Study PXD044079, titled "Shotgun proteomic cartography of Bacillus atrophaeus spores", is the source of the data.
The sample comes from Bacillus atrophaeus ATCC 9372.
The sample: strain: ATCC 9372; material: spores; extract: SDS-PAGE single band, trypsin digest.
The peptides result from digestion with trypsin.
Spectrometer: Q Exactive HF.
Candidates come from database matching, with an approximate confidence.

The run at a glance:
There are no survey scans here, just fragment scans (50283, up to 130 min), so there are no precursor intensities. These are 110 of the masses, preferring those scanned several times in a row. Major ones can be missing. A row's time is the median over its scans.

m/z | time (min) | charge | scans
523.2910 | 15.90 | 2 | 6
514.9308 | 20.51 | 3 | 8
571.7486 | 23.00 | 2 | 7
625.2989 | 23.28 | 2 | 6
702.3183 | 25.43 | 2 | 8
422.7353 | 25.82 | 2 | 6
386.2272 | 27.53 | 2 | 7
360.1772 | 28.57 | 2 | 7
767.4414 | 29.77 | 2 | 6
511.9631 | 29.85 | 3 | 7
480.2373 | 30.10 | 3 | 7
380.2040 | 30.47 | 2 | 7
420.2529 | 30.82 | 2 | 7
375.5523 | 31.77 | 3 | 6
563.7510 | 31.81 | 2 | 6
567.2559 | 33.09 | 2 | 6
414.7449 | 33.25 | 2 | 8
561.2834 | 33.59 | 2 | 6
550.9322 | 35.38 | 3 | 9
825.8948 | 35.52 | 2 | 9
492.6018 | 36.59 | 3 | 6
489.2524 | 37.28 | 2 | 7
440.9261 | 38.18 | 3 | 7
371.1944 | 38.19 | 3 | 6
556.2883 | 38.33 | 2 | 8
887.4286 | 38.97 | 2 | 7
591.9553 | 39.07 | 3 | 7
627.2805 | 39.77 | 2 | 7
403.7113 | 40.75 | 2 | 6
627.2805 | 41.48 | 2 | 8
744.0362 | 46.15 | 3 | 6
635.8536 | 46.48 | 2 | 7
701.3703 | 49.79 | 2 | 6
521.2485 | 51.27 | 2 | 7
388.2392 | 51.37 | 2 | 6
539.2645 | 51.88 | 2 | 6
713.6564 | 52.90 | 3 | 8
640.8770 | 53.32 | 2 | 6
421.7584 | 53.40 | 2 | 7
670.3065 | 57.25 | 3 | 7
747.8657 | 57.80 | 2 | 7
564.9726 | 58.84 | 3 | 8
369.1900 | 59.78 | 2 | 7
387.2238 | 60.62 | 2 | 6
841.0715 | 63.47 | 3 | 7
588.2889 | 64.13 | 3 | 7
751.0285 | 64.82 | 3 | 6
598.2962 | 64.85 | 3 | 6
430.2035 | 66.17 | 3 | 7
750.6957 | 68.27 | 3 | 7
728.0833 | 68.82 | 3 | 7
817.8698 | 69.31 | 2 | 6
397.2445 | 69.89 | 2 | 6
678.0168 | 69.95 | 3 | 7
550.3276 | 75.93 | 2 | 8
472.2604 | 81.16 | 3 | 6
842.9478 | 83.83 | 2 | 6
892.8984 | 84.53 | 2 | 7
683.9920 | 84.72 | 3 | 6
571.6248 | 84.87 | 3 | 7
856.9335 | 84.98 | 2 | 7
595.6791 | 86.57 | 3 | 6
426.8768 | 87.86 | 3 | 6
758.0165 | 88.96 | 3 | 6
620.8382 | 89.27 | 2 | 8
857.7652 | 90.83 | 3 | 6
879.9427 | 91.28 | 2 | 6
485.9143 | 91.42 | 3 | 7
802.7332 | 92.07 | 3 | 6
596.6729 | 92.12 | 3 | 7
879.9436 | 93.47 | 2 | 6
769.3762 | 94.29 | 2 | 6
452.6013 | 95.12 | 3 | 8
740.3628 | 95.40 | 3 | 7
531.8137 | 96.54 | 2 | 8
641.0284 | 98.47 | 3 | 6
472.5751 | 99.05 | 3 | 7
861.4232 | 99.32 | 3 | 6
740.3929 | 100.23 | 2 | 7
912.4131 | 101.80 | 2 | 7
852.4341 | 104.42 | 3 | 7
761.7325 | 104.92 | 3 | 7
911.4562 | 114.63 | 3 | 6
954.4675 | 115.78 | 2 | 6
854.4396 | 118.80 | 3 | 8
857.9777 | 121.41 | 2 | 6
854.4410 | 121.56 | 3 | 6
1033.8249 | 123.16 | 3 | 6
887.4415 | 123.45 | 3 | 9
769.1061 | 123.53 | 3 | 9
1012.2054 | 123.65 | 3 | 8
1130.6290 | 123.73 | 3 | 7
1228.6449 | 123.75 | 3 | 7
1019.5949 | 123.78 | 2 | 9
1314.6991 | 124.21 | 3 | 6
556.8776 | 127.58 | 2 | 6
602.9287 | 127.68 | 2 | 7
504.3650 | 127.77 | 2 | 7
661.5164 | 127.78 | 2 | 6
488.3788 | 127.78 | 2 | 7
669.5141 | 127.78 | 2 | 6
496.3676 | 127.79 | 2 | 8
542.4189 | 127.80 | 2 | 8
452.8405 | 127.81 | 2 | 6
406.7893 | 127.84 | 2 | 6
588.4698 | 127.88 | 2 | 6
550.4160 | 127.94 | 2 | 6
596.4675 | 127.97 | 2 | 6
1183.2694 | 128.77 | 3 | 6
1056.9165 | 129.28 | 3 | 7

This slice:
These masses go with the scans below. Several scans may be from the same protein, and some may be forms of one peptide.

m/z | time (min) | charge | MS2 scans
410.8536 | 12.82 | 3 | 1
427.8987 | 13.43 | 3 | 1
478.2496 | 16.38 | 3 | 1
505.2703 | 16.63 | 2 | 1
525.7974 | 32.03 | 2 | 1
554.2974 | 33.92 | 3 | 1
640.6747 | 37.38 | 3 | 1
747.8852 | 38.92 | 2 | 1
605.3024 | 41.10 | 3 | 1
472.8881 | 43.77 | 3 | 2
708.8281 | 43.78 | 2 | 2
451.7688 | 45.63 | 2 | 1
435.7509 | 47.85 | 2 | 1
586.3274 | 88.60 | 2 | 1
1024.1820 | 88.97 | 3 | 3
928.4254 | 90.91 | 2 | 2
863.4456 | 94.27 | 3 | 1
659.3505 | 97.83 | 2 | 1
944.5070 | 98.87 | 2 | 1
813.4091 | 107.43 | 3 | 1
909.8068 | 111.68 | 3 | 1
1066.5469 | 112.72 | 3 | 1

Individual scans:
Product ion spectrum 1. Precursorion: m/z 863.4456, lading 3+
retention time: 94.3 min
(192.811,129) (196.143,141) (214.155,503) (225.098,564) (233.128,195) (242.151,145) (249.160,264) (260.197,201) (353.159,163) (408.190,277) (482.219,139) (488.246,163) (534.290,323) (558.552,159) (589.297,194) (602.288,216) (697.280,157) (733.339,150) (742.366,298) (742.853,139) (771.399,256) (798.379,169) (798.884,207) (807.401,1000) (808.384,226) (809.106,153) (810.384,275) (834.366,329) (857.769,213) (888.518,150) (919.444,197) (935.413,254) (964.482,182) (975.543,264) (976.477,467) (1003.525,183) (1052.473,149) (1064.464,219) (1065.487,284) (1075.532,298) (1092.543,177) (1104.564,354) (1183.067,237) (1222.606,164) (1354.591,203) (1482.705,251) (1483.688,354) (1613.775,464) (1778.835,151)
Likeliest peptide: YLKEQSIIPSMGHTDADSELLLK (prob. 0.90)
Source protein: N-acetylglucosamine-6-phosphate deacetylase (BATR1942_15410, A0ABM5M1L3)
Assigned peaks: 249.160 = a2, 260.197 = y2, 534.290 = b4, 771.399 = y21 3+, 798.379 = y15-H2O 2+, 798.884 = y15-NH3 2+, 807.401 = y15 2+, 857.769 = prec-NH3 3+, 888.518 = y8, 975.543 = b8, 1003.525 = y9, 1092.543 = y20 2+, 1104.564 = y10, 1613.775 = y15

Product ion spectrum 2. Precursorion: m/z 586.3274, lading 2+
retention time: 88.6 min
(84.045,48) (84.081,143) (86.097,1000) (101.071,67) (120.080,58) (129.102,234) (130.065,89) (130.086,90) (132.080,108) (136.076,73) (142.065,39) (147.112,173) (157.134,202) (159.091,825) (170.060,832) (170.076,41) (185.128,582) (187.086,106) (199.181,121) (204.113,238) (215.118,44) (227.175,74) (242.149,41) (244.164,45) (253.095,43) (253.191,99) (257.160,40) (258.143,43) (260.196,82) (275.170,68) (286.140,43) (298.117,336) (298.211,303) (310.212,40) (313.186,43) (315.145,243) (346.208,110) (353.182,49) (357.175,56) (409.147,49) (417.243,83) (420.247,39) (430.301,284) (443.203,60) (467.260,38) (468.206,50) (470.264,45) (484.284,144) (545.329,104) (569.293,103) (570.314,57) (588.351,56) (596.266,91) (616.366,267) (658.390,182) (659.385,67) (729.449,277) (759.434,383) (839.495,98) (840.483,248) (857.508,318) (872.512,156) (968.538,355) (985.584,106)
Likeliest peptide: WQQLADGLIK (prob. 0.99)
Source protein: N-acetylglucosamine-6-phosphate deacetylase (BATR1942_15410, A0ABM5M1L3)
Assigned peaks: 84.045 = immonium Q-NH3, 84.081 = immonium K-NH3, 86.097 = immonium L/I, 101.071 = immonium Q, 129.102 = y1-H2O, 130.086 = y1-NH3, 147.112 = y1, 159.091 = immonium W, 199.181 = int LI-CO, 227.175 = int LI, 242.149 = int QL, 260.196 = y2, 286.140 = int DGL, 298.117 = b2-NH3, 313.186 = int QLA, 315.145 = b2, 357.175 = int LADG, 430.301 = y4, 443.203 = b3, 484.284 = y9-H2O 2+, 545.329 = y5, 616.366 = y6, 729.449 = y7, 839.495 = y8-H2O, 840.483 = y8-NH3, 857.508 = y8, 968.538 = y9-NH3
Another precursor seems to contribute: IALLTAGLAAQK, charge 2, m/z 585.37; its peaks: 185.128 = b2, 275.170 = y2, 298.211 = b3, 346.208 = y3, 417.243 = y4, 658.390 = y7, 759.434 = y8

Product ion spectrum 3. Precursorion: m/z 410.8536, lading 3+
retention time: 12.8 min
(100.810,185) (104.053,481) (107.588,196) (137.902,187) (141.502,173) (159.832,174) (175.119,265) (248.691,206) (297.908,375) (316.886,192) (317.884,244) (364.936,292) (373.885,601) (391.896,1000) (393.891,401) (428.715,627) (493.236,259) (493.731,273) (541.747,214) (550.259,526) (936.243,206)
Likeliest peptide: MNEGAEHMRR (prob. 0.90)
Source protein: N-acetylglucosamine-6-phosphate deacetylase (BATR1942_15410, A0ABM5M1L3)
Assigned peaks: 104.053 = immonium M, 175.119 = y1, 428.715 = y7 2+, 493.236 = y8 2+, 541.747 = y9-NH3 2+, 550.259 = y9 2+

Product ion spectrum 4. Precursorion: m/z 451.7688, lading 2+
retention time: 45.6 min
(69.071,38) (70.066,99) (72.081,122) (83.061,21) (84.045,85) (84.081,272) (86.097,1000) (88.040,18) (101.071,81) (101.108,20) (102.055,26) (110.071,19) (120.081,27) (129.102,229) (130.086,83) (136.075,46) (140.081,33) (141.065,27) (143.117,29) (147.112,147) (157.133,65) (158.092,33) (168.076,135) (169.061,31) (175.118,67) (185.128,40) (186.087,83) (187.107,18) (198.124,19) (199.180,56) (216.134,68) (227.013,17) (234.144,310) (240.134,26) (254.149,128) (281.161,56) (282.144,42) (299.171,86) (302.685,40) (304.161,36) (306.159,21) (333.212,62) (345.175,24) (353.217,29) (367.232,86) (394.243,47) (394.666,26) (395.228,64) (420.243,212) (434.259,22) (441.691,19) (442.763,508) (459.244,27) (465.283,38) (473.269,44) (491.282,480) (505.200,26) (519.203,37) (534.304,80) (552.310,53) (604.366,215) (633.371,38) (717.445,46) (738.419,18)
Likeliest peptide: QGIIASVSK (prob. 0.99)
Source protein: N-acetylglucosamine-6-phosphate deacetylase (BATR1942_15410, A0ABM5M1L3)
Assigned peaks: 72.081 = immonium V, 84.045 = immonium Q-NH3, 84.081 = immonium K-NH3, 86.097 = immonium L/I, 101.071 = a1, 101.108 = immonium K, 129.102 = y1-H2O, 130.086 = y1-NH3, 147.112 = y1, 157.133 = int IA-CO, 158.092 = a2, 168.076 = b2-H2O, 169.061 = b2-NH3, 185.128 = int IA, 186.087 = b2, 187.107 = int SV, 216.134 = y2-H2O, 234.144 = y2, 281.161 = b3-H2O, 282.144 = b3-NH3, 299.171 = b3, 302.685 = y6 2+, 333.212 = y3, 345.175 = int ASVS, 394.243 = b4-H2O, 395.228 = b4-NH3, 420.243 = y4, 442.763 = prec-H2O 2+, 465.283 = b5-H2O, 473.269 = y5-H2O, 491.282 = y5, 552.310 = b6-H2O, 604.366 = y6, 717.445 = y7, 738.419 = b8-H2O

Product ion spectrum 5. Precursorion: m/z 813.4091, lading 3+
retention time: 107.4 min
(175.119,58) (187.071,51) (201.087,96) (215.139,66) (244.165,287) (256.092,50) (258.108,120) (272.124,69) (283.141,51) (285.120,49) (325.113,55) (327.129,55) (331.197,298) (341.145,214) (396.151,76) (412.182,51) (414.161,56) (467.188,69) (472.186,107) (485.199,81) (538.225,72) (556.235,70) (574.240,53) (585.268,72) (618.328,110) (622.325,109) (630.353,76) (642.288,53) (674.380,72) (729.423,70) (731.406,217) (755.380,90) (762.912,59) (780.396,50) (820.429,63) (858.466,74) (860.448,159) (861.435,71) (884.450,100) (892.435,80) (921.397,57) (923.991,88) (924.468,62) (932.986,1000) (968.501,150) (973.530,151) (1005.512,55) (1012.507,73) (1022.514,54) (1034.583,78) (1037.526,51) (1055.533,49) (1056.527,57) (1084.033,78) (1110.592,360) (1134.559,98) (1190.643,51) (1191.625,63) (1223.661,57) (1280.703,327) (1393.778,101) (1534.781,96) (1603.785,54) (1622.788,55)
Likeliest peptide: AAEGSSAPGADMIGIHLEGPFVSPK (prob. 0.99)
Source protein: N-acetylglucosamine-6-phosphate deacetylase (BATR1942_15410, A0ABM5M1L3)
Assigned peaks: 187.071 = int EG, 201.087 = int AE, 244.165 = y2, 258.108 = int AEG, 272.124 = b3, 331.197 = y3, 341.145 = int PGAD, 472.186 = int PGADM, 485.199 = b6-H2O, 556.235 = b7-H2O, 574.240 = b7, 585.268 = int PGADMI, 674.380 = y6, 731.406 = y7, 762.912 = y14 2+, 820.429 = y15 2+, 860.448 = y8, 884.450 = y17 2+, 924.468 = y18-NH3 2+, 932.986 = y18 2+, 968.501 = y19 2+, 973.530 = y9, 1055.533 = y21 2+, 1084.033 = y22 2+, 1110.592 = y10, 1223.661 = y11, 1280.703 = y12, 1393.778 = y13

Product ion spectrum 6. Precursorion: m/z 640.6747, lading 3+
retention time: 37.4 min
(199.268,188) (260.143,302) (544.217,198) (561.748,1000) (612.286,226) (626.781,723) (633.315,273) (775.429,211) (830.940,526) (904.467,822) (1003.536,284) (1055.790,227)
Likeliest peptide: MKVNGIHHVSALTADAQK (prob. 0.60)
Source protein: Hydroquinone-specific extradiol dioxygenase (BATR1942_04115, A0ABN3Z886), if the peptide is right
Assigned peaks: 260.143 = b2, 633.315 = y6, 830.940 = y16 2+, 904.467 = y9, 1003.536 = y10

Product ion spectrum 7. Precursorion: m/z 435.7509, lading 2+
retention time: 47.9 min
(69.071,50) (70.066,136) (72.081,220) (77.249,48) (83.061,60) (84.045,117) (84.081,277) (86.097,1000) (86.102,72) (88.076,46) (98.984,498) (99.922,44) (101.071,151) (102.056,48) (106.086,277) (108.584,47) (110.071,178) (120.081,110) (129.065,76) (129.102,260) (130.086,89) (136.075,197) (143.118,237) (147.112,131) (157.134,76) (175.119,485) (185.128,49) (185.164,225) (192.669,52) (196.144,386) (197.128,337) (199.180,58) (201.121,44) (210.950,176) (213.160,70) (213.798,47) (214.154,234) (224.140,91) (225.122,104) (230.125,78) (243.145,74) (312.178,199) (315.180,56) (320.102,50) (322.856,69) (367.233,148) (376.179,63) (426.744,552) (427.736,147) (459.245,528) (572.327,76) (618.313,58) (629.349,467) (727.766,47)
Likeliest peptide: QLGIFHR (prob. 0.99)
Source protein: N-acetylglucosamine-6-phosphate deacetylase (BATR1942_15410, A0ABM5M1L3)
Assigned peaks: 84.045 = immonium Q-NH3, 86.097 = immonium L/I, 101.071 = a1, 110.071 = immonium H, 120.081 = immonium F, 175.119 = y1, 214.154 = a2, 224.140 = b2-H2O, 225.122 = b2-NH3, 312.178 = y2, 315.180 = y5 2+, 426.744 = prec-H2O 2+, 459.245 = y3, 572.327 = y4, 629.349 = y5

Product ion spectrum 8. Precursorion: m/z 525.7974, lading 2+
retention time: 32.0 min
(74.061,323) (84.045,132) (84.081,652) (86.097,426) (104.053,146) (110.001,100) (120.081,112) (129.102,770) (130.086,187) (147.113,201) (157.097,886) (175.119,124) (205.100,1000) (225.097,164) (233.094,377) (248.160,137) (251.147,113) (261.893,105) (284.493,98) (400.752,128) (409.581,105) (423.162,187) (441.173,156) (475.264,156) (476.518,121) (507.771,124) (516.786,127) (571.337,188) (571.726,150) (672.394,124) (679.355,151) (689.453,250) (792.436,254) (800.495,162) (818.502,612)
Likeliest peptide: TMETIKVTK (prob. 0.99)
Source protein: ACT domain-containing protein (BATR1942_06250, A0ABM5LWL3)
Assigned peaks: 74.061 = a1, 84.045 = immonium E-H2O, 84.081 = immonium K-NH3, 86.097 = immonium L/I, 104.053 = immonium M, 129.102 = y1-H2O, 130.086 = y1-NH3, 147.113 = y1, 205.100 = a2, 233.094 = b2, 248.160 = y2, 400.752 = y7-H2O 2+, 475.264 = y8 2+, 516.786 = prec-H2O 2+, 689.453 = y6, 800.495 = y7-H2O, 818.502 = y7

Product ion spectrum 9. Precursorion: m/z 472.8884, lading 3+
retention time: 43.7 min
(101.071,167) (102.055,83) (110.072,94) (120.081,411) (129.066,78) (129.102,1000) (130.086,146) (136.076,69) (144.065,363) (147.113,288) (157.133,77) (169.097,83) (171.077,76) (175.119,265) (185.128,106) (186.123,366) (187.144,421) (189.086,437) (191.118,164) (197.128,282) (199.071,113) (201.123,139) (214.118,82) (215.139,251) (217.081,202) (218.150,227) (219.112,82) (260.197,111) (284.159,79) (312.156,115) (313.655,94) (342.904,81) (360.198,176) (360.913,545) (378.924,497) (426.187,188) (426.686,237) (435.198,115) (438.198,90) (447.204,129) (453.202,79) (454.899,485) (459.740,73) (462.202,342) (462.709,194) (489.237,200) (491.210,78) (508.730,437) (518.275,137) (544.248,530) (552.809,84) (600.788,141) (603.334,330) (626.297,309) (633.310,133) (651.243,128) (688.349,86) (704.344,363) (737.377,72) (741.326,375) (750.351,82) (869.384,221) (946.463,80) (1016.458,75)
Likeliest peptide: DTLAFQDHEGQR (prob. 0.99)
Source protein: Hydroquinone-specific extradiol dioxygenase (BATR1942_04115, A0ABN3Z886)
Assigned peaks: 101.071 = immonium Q, 102.055 = immonium E, 110.072 = immonium H, 120.081 = immonium F, 175.119 = y1, 189.086 = a2, 199.071 = b2-H2O, 217.081 = b2, 312.156 = b3-H2O, 313.655 = y5 2+, 360.198 = y3, 426.187 = y7-H2O 2+, 426.686 = y7-NH3 2+, 435.198 = y7 2+, 489.237 = y4, 508.730 = y8 2+, 544.248 = y9 2+, 600.788 = y10 2+, 626.297 = y5, 741.326 = y6, 869.384 = y7, 1016.458 = y8

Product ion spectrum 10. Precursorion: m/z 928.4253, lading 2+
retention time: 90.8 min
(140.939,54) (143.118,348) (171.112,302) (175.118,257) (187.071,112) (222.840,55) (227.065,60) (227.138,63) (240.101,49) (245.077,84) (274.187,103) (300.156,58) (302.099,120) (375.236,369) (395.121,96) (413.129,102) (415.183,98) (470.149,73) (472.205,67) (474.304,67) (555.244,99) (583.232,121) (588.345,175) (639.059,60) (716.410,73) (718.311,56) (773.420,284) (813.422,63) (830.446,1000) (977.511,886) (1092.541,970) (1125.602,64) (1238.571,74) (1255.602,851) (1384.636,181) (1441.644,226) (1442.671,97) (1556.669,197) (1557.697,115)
Likeliest peptide: GLEDGEYDFGGQNVTVR (prob. 0.99)
Source protein: N-acetylglucosamine-6-phosphate deacetylase (BATR1942_15410, A0ABM5M1L3)
Assigned peaks: 143.118 = a2, 171.112 = b2, 175.118 = y1, 187.071 = int GE, 227.065 = int ED-H2O, 245.077 = int ED, 274.187 = y2, 300.156 = b3, 302.099 = int EDG, 375.236 = y3, 415.183 = b4, 472.205 = b5, 474.304 = y4, 583.232 = b6-H2O, 588.345 = y5, 716.410 = y6, 773.420 = y7, 813.422 = y8-NH3, 830.446 = y8, 977.511 = y9, 1092.541 = y10, 1238.571 = y11-NH3, 1255.602 = y11, 1384.636 = y12, 1441.644 = y13, 1556.669 = y14

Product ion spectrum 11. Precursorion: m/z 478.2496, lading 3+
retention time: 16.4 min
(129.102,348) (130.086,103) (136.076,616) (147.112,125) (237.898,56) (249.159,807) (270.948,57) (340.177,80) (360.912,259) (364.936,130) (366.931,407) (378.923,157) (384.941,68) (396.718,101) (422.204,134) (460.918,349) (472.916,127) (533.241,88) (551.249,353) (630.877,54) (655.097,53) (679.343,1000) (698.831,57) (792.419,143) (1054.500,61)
Likeliest peptide: no reliable match

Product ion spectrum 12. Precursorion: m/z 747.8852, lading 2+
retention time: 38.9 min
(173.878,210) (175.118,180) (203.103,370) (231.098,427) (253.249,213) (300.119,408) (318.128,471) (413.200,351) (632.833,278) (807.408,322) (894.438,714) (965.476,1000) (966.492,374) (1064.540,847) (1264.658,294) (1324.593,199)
Likeliest peptide: TESIVASSVC(+57.02)ASKR (prob. 0.99)
Source protein: ACT domain-containing protein (BATR1942_06250, A0ABM5LWL3)
Assigned peaks: 175.118 = y1, 203.103 = a2, 231.098 = b2, 300.119 = b3-H2O, 318.128 = b3, 413.200 = b4-H2O, 632.833 = y12 2+, 807.408 = y7, 894.438 = y8, 965.476 = y9, 1064.540 = y10, 1264.658 = y12

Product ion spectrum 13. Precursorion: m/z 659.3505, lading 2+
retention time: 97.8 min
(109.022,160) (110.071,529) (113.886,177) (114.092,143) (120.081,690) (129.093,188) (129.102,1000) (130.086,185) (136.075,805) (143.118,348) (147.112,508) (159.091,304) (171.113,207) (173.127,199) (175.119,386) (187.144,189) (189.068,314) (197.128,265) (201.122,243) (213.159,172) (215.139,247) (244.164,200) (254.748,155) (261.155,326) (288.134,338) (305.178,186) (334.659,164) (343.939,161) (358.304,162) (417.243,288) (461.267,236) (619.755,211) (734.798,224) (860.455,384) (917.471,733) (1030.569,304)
Likeliest peptide: GMVIGPTC(+57.02)LLEK (prob. 0.90)
Source protein: Cyclic pyranopterin monophosphate synthase (moaC, A0ABM5LT56)
Assigned peaks: 129.102 = y1-H2O, 130.086 = y1-NH3, 147.112 = y1, 189.068 = b2, 288.134 = b3, 860.455 = y7, 917.471 = y8, 1030.569 = y9

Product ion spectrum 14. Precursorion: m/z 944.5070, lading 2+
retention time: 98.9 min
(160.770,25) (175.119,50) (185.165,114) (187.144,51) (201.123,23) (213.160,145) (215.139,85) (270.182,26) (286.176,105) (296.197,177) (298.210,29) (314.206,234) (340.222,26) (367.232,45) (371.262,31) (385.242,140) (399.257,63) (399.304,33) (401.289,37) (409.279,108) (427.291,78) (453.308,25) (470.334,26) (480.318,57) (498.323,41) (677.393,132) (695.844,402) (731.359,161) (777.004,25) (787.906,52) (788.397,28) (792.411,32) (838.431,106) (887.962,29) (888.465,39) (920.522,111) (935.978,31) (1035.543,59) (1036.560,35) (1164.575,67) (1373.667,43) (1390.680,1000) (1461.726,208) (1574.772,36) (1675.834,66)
Likeliest peptide: IVTLAPEEDKDFELIR (prob. 0.99)
Source protein: N-acetylglucosamine-6-phosphate deacetylase (BATR1942_15410, A0ABM5M1L3)
Assigned peaks: 175.119 = y1, 185.165 = a2, 187.144 = int TL-CO, 201.123 = int VT, 213.160 = b2, 215.139 = int TL, 286.176 = int TLA, 296.197 = b3-H2O, 314.206 = b3, 385.242 = int VTLA, 401.289 = y3, 409.279 = b4-H2O, 427.291 = b4, 470.334 = a5, 480.318 = b5-H2O, 498.323 = b5, 677.393 = y5, 695.844 = y11 2+, 731.359 = y12 2+, 787.906 = y13 2+, 792.411 = y6, 838.431 = y14 2+, 887.962 = y15 2+, 888.465 = y15 2+ iso1, 920.522 = y7, 935.978 = prec-NH3 2+, 1035.543 = y8, 1164.575 = y9, 1373.667 = y11-NH3, 1390.680 = y11, 1461.726 = y12, 1675.834 = y14

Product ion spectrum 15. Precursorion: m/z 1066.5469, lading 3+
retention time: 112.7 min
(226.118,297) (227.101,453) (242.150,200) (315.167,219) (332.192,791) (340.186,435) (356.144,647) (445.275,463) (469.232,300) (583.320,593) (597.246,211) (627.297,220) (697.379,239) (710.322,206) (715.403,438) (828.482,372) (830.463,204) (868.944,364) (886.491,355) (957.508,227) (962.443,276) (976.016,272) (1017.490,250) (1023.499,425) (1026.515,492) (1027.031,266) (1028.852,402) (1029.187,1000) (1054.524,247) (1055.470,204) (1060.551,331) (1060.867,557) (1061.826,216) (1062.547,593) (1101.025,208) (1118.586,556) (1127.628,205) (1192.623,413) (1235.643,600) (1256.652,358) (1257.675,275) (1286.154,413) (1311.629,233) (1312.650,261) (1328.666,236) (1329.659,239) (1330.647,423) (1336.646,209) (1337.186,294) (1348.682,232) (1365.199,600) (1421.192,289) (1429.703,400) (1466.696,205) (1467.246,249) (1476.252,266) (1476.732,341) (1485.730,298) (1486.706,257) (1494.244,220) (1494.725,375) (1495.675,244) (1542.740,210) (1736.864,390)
Likeliest peptide: LPEEGTTSFLATTITQNHEQIEQALLNAK (prob. 0.99)
Source protein: N-acetylglucosamine-6-phosphate deacetylase (BATR1942_15410, A0ABM5M1L3)
Assigned peaks: 227.101 = int PE, 242.150 = int QI, 315.167 = y3-NH3, 332.192 = y3, 340.186 = b3, 356.144 = int PEE, 445.275 = y4, 469.232 = b4, 627.297 = b6, 697.379 = y12 2+, 710.322 = b7-H2O, 868.944 = y15 2+, 886.491 = y8, 962.443 = b9, 976.016 = y17 2+, 1026.515 = y18 2+, 1028.852 = y28 3+, 1029.187 = y28 3+ iso1, 1060.551 = prec-H2O 3+, 1060.867 = prec-NH3 3+, 1118.586 = y20 2+, 1127.628 = y10, 1235.643 = y22 2+, 1286.154 = y23 2+, 1311.629 = b24-H2O 2+, 1330.647 = b13-H2O, 1348.682 = b13, 1365.199 = y25 2+, 1421.192 = y26-NH3 2+, 1429.703 = y26 2+, 1485.730 = y27-NH3 2+, 1494.244 = y27 2+, 1542.740 = y28 2+, 1736.864 = y15

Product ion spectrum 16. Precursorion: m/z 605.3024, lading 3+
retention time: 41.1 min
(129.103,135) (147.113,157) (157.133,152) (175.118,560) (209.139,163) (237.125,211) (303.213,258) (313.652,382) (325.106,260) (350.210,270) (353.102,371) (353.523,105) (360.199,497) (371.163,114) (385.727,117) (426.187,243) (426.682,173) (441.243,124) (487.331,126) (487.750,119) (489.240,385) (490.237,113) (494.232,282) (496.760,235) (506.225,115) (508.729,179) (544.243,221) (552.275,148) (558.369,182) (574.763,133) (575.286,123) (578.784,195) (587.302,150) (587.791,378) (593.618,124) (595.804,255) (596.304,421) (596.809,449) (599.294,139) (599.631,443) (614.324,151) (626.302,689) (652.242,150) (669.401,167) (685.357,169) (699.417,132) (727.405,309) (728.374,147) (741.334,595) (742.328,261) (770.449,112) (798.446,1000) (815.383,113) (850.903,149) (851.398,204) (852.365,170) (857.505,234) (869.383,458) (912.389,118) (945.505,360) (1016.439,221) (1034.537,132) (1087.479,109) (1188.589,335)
Relative to scan 9, this peptide measures about 397.24 Da heavier. Shared peaks include that scan's y4, y5, y5 2+, y6, y7, y8, y8 2+ and y9 2+. Shifted by that mass: scan 9's b2 to 614.324 (b6 here).
Likeliest peptide: IAGRDTLAFQDHEGQR (prob. 0.99)
Source protein: Hydroquinone-specific extradiol dioxygenase (BATR1942_04115, A0ABN3Z886)
Assigned peaks: 157.133 = a2, 175.118 = y1, 313.652 = y5 2+, 360.199 = y3, 371.163 = y6 2+, 426.187 = y7-H2O 2+, 426.682 = y7-NH3 2+, 489.240 = y4, 508.729 = y8 2+, 544.243 = y9 2+, 596.304 = b6-H2O, 599.294 = prec-H2O 3+, 599.631 = prec-NH3 3+, 614.324 = b6, 626.302 = y5, 727.405 = b7, 741.334 = y6, 770.449 = a8, 798.446 = b8, 815.383 = y14 2+, 850.903 = y15 2+, 851.398 = y15 2+ iso1, 852.365 = y7-NH3, 869.383 = y7, 945.505 = b9, 1016.439 = y8, 1087.479 = y9, 1188.589 = b11

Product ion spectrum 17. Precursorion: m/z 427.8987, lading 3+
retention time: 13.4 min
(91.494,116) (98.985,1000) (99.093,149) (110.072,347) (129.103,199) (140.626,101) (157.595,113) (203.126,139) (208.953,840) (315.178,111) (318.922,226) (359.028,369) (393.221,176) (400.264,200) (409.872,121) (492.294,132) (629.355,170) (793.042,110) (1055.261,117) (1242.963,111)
Likeliest peptide: SGKGSVHHVAFR (prob. 0.90)
Source protein: Hydroquinone-specific extradiol dioxygenase (BATR1942_04115, A0ABN3Z886)
Assigned peaks: 110.072 = immonium H, 315.178 = y5 2+, 393.221 = y3, 492.294 = y4, 629.355 = y5

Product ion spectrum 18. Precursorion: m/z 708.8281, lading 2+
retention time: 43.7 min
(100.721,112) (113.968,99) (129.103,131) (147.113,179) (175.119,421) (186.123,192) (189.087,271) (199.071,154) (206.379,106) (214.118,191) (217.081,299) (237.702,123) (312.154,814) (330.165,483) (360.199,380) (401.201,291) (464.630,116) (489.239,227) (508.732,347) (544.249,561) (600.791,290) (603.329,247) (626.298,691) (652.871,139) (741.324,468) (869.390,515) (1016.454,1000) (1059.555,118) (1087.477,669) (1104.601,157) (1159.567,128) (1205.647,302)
Same neutral mass as scan 9, in a different charge state and at about the same time. The peaks in common include that scan's y4, y5, y6, y7, y8, y8 2+, y9 2+ and y10 2+.
Likeliest peptide: DTLAFQDHEGQR (prob. 0.99)
Source protein: Hydroquinone-specific extradiol dioxygenase (BATR1942_04115, A0ABN3Z886)
Assigned peaks: 175.119 = y1, 189.087 = a2, 199.071 = b2-H2O, 217.081 = b2, 312.154 = b3-H2O, 330.165 = b3, 360.199 = y3, 401.201 = b4, 489.239 = y4, 508.732 = y8 2+, 544.249 = y9 2+, 600.791 = y10 2+, 626.298 = y5, 741.324 = y6, 869.390 = y7, 1016.454 = y8, 1087.477 = y9

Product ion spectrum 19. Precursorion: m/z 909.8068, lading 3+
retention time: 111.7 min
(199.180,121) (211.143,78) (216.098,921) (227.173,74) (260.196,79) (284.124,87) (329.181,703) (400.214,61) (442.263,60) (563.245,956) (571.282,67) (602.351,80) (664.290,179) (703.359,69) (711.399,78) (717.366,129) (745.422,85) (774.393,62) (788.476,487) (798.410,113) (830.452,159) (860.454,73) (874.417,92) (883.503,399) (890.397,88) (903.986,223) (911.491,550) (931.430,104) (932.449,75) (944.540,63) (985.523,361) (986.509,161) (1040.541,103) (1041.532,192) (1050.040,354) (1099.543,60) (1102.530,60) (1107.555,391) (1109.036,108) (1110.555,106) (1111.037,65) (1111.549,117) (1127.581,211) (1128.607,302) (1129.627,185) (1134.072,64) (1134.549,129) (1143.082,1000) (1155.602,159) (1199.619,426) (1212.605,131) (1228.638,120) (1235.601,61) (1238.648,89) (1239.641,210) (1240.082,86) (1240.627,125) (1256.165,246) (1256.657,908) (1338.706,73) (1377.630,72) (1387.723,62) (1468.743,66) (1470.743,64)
Likeliest peptide: SQLIADEYSTENVFIIDGIVSTRR as its M+1 isotope (prob. 0.90)
Source protein: ACT domain-containing protein (BATR1942_06250, A0ABM5LWL3)
Assigned peaks: 199.180 = int LI-CO, 216.098 = b2, 227.173 = int LI, 329.181 = b3, 442.263 = b4, 745.422 = y13 2+, 788.476 = y7, 903.986 = y16 2+, 985.523 = y17 2+, 1041.532 = y18-NH3 2+, 1050.040 = y18 2+, 1107.555 = y19 2+, 1134.072 = y20-H2O 2+, 1134.549 = y20-NH3 2+, 1143.082 = y20 2+, 1199.619 = y21 2+, 1256.165 = y22 2+, 1256.657 = y22 2+ iso1

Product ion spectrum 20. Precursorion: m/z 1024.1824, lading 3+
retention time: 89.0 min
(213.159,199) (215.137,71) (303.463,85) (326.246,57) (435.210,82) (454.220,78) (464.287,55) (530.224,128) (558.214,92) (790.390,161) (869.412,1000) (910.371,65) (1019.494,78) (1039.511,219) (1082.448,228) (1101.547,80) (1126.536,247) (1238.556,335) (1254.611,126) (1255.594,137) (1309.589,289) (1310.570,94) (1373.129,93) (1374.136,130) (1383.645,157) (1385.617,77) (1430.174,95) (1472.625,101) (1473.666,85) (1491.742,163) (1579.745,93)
Likeliest peptide: LVLTADEKGKDYGTPVEQSGIPAEYSFR (prob. 0.90)
Source protein: Hydroquinone-specific extradiol dioxygenase (BATR1942_04115, A0ABN3Z886)
Assigned peaks: 213.159 = b2, 215.137 = int LT, 326.246 = b3, 435.210 = y7 2+, 790.390 = y14 2+, 869.412 = y7, 1039.511 = y9, 1101.547 = b21 2+, 1126.536 = y10, 1254.611 = y11, 1373.129 = y25 2+, 1383.645 = y12, 1491.742 = b14, 1579.745 = y14

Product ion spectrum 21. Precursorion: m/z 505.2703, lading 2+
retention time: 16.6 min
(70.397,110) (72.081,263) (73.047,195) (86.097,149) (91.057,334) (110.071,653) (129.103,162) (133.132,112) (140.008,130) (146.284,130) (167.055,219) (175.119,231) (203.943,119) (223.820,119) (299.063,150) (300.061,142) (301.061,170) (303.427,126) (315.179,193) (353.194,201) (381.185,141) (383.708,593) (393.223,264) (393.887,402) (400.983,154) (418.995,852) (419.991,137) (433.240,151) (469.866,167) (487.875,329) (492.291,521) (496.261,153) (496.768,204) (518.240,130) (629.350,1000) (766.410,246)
Relative to scan 17, this peptide measures about 272.15 Da lighter. The peaks in common include that scan's y3, y4, y5 and y5 2+.
Likeliest peptide: GSVHHVAFR (prob. 0.99)
Source protein: Hydroquinone-specific extradiol dioxygenase (BATR1942_04115, A0ABN3Z886)
Assigned peaks: 72.081 = immonium V, 110.071 = immonium H, 175.119 = y1, 315.179 = y5 2+, 353.194 = a4, 381.185 = b4, 383.708 = y6 2+, 393.223 = y3, 433.240 = y7 2+, 492.291 = y4, 496.261 = prec-H2O 2+, 629.350 = y5, 766.410 = y6

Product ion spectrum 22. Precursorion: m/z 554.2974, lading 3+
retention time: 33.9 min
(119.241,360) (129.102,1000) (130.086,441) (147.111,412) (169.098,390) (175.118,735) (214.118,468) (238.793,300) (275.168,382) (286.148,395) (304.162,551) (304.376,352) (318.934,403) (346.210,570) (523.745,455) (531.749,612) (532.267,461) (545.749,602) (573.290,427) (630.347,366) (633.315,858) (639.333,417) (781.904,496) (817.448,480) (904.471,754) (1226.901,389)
Likeliest peptide: VNGIHHVSALTADAQK (prob. 0.99)
Source protein: Hydroquinone-specific extradiol dioxygenase (BATR1942_04115, A0ABN3Z886)
Assigned peaks: 129.102 = y1-H2O, 130.086 = y1-NH3, 147.111 = y1, 214.118 = b2, 275.168 = y2, 346.210 = y3, 532.267 = y5, 633.315 = y6, 639.333 = y12 2+, 817.448 = y8, 904.471 = y9

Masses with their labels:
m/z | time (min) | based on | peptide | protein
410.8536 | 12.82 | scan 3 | MNEGAEHMRR | N-acetylglucosamine-6-phosphate deacetylase (A0ABM5M1L3)
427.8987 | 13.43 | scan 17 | SGKGSVHHVAFR | Hydroquinone-specific extradiol dioxygenase (A0ABN3Z886)
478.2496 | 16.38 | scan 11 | not assigned | -
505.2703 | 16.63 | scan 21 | GSVHHVAFR | Hydroquinone-specific extradiol dioxygenase (A0ABN3Z886)
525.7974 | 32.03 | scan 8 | TMETIKVTK | ACT domain-containing protein (A0ABM5LWL3)
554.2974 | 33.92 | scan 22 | VNGIHHVSALTADAQK | Hydroquinone-specific extradiol dioxygenase (A0ABN3Z886)
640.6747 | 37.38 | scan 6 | MKVNGIHHVSALTADAQK (uncertain) | Hydroquinone-specific extradiol dioxygenase (A0ABN3Z886), if the peptide is right
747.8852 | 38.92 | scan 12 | TESIVASSVC(+57.02)ASKR | ACT domain-containing protein (A0ABM5LWL3)
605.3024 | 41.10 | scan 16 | IAGRDTLAFQDHEGQR | Hydroquinone-specific extradiol dioxygenase (A0ABN3Z886)
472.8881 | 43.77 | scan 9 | DTLAFQDHEGQR | Hydroquinone-specific extradiol dioxygenase (A0ABN3Z886)
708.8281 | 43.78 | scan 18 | DTLAFQDHEGQR | Hydroquinone-specific extradiol dioxygenase (A0ABN3Z886)
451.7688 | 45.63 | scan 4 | QGIIASVSK | N-acetylglucosamine-6-phosphate deacetylase (A0ABM5M1L3)
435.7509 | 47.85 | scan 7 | QLGIFHR | N-acetylglucosamine-6-phosphate deacetylase (A0ABM5M1L3)
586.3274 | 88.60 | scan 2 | WQQLADGLIK | N-acetylglucosamine-6-phosphate deacetylase (A0ABM5M1L3)
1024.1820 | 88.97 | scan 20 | LVLTADEKGKDYGTPVEQSGIPAEYSFR | Hydroquinone-specific extradiol dioxygenase (A0ABN3Z886)
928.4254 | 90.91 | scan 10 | GLEDGEYDFGGQNVTVR | N-acetylglucosamine-6-phosphate deacetylase (A0ABM5M1L3)
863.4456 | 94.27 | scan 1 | YLKEQSIIPSMGHTDADSELLLK | N-acetylglucosamine-6-phosphate deacetylase (A0ABM5M1L3)
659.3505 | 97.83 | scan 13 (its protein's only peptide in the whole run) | GMVIGPTC(+57.02)LLEK | moaC (rests on one peptide)
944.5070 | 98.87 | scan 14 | IVTLAPEEDKDFELIR | N-acetylglucosamine-6-phosphate deacetylase (A0ABM5M1L3)
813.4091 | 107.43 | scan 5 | AAEGSSAPGADMIGIHLEGPFVSPK | N-acetylglucosamine-6-phosphate deacetylase (A0ABM5M1L3)
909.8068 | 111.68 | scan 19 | SQLIADEYSTENVFIIDGIVSTRR as its M+1 isotope | ACT domain-containing protein (A0ABM5LWL3)
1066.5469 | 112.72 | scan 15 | LPEEGTTSFLATTITQNHEQIEQALLNAK | N-acetylglucosamine-6-phosphate deacetylase (A0ABM5M1L3)

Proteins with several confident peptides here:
- Scans 1, 2, 3, 4, 5, 7, 10, 14 and 15: 9 peptides of N-acetylglucosamine-6-phosphate deacetylase (BATR1942_15410, A0ABM5M1L3). These scans cover residues 28-36, 87-115, 119-143, 164-212, 287-303, 321-330 and 350-356 of its 395 residues.
- Scans 8, 12 and 19: 3 peptides of ACT domain-containing protein (BATR1942_06250, A0ABM5LWL3). These scans cover residues 66-74, 139-152 and 167-190 of its 263 residues.
- Scans 9, 16, 17, 18, 20, 21 and 22: 6 peptides of Hydroquinone-specific extradiol dioxygenase (BATR1942_04115, A0ABN3Z886). These scans cover residues 3-18, 110-153 and 219-230 of its 316 residues. Scan 6 may belong here too.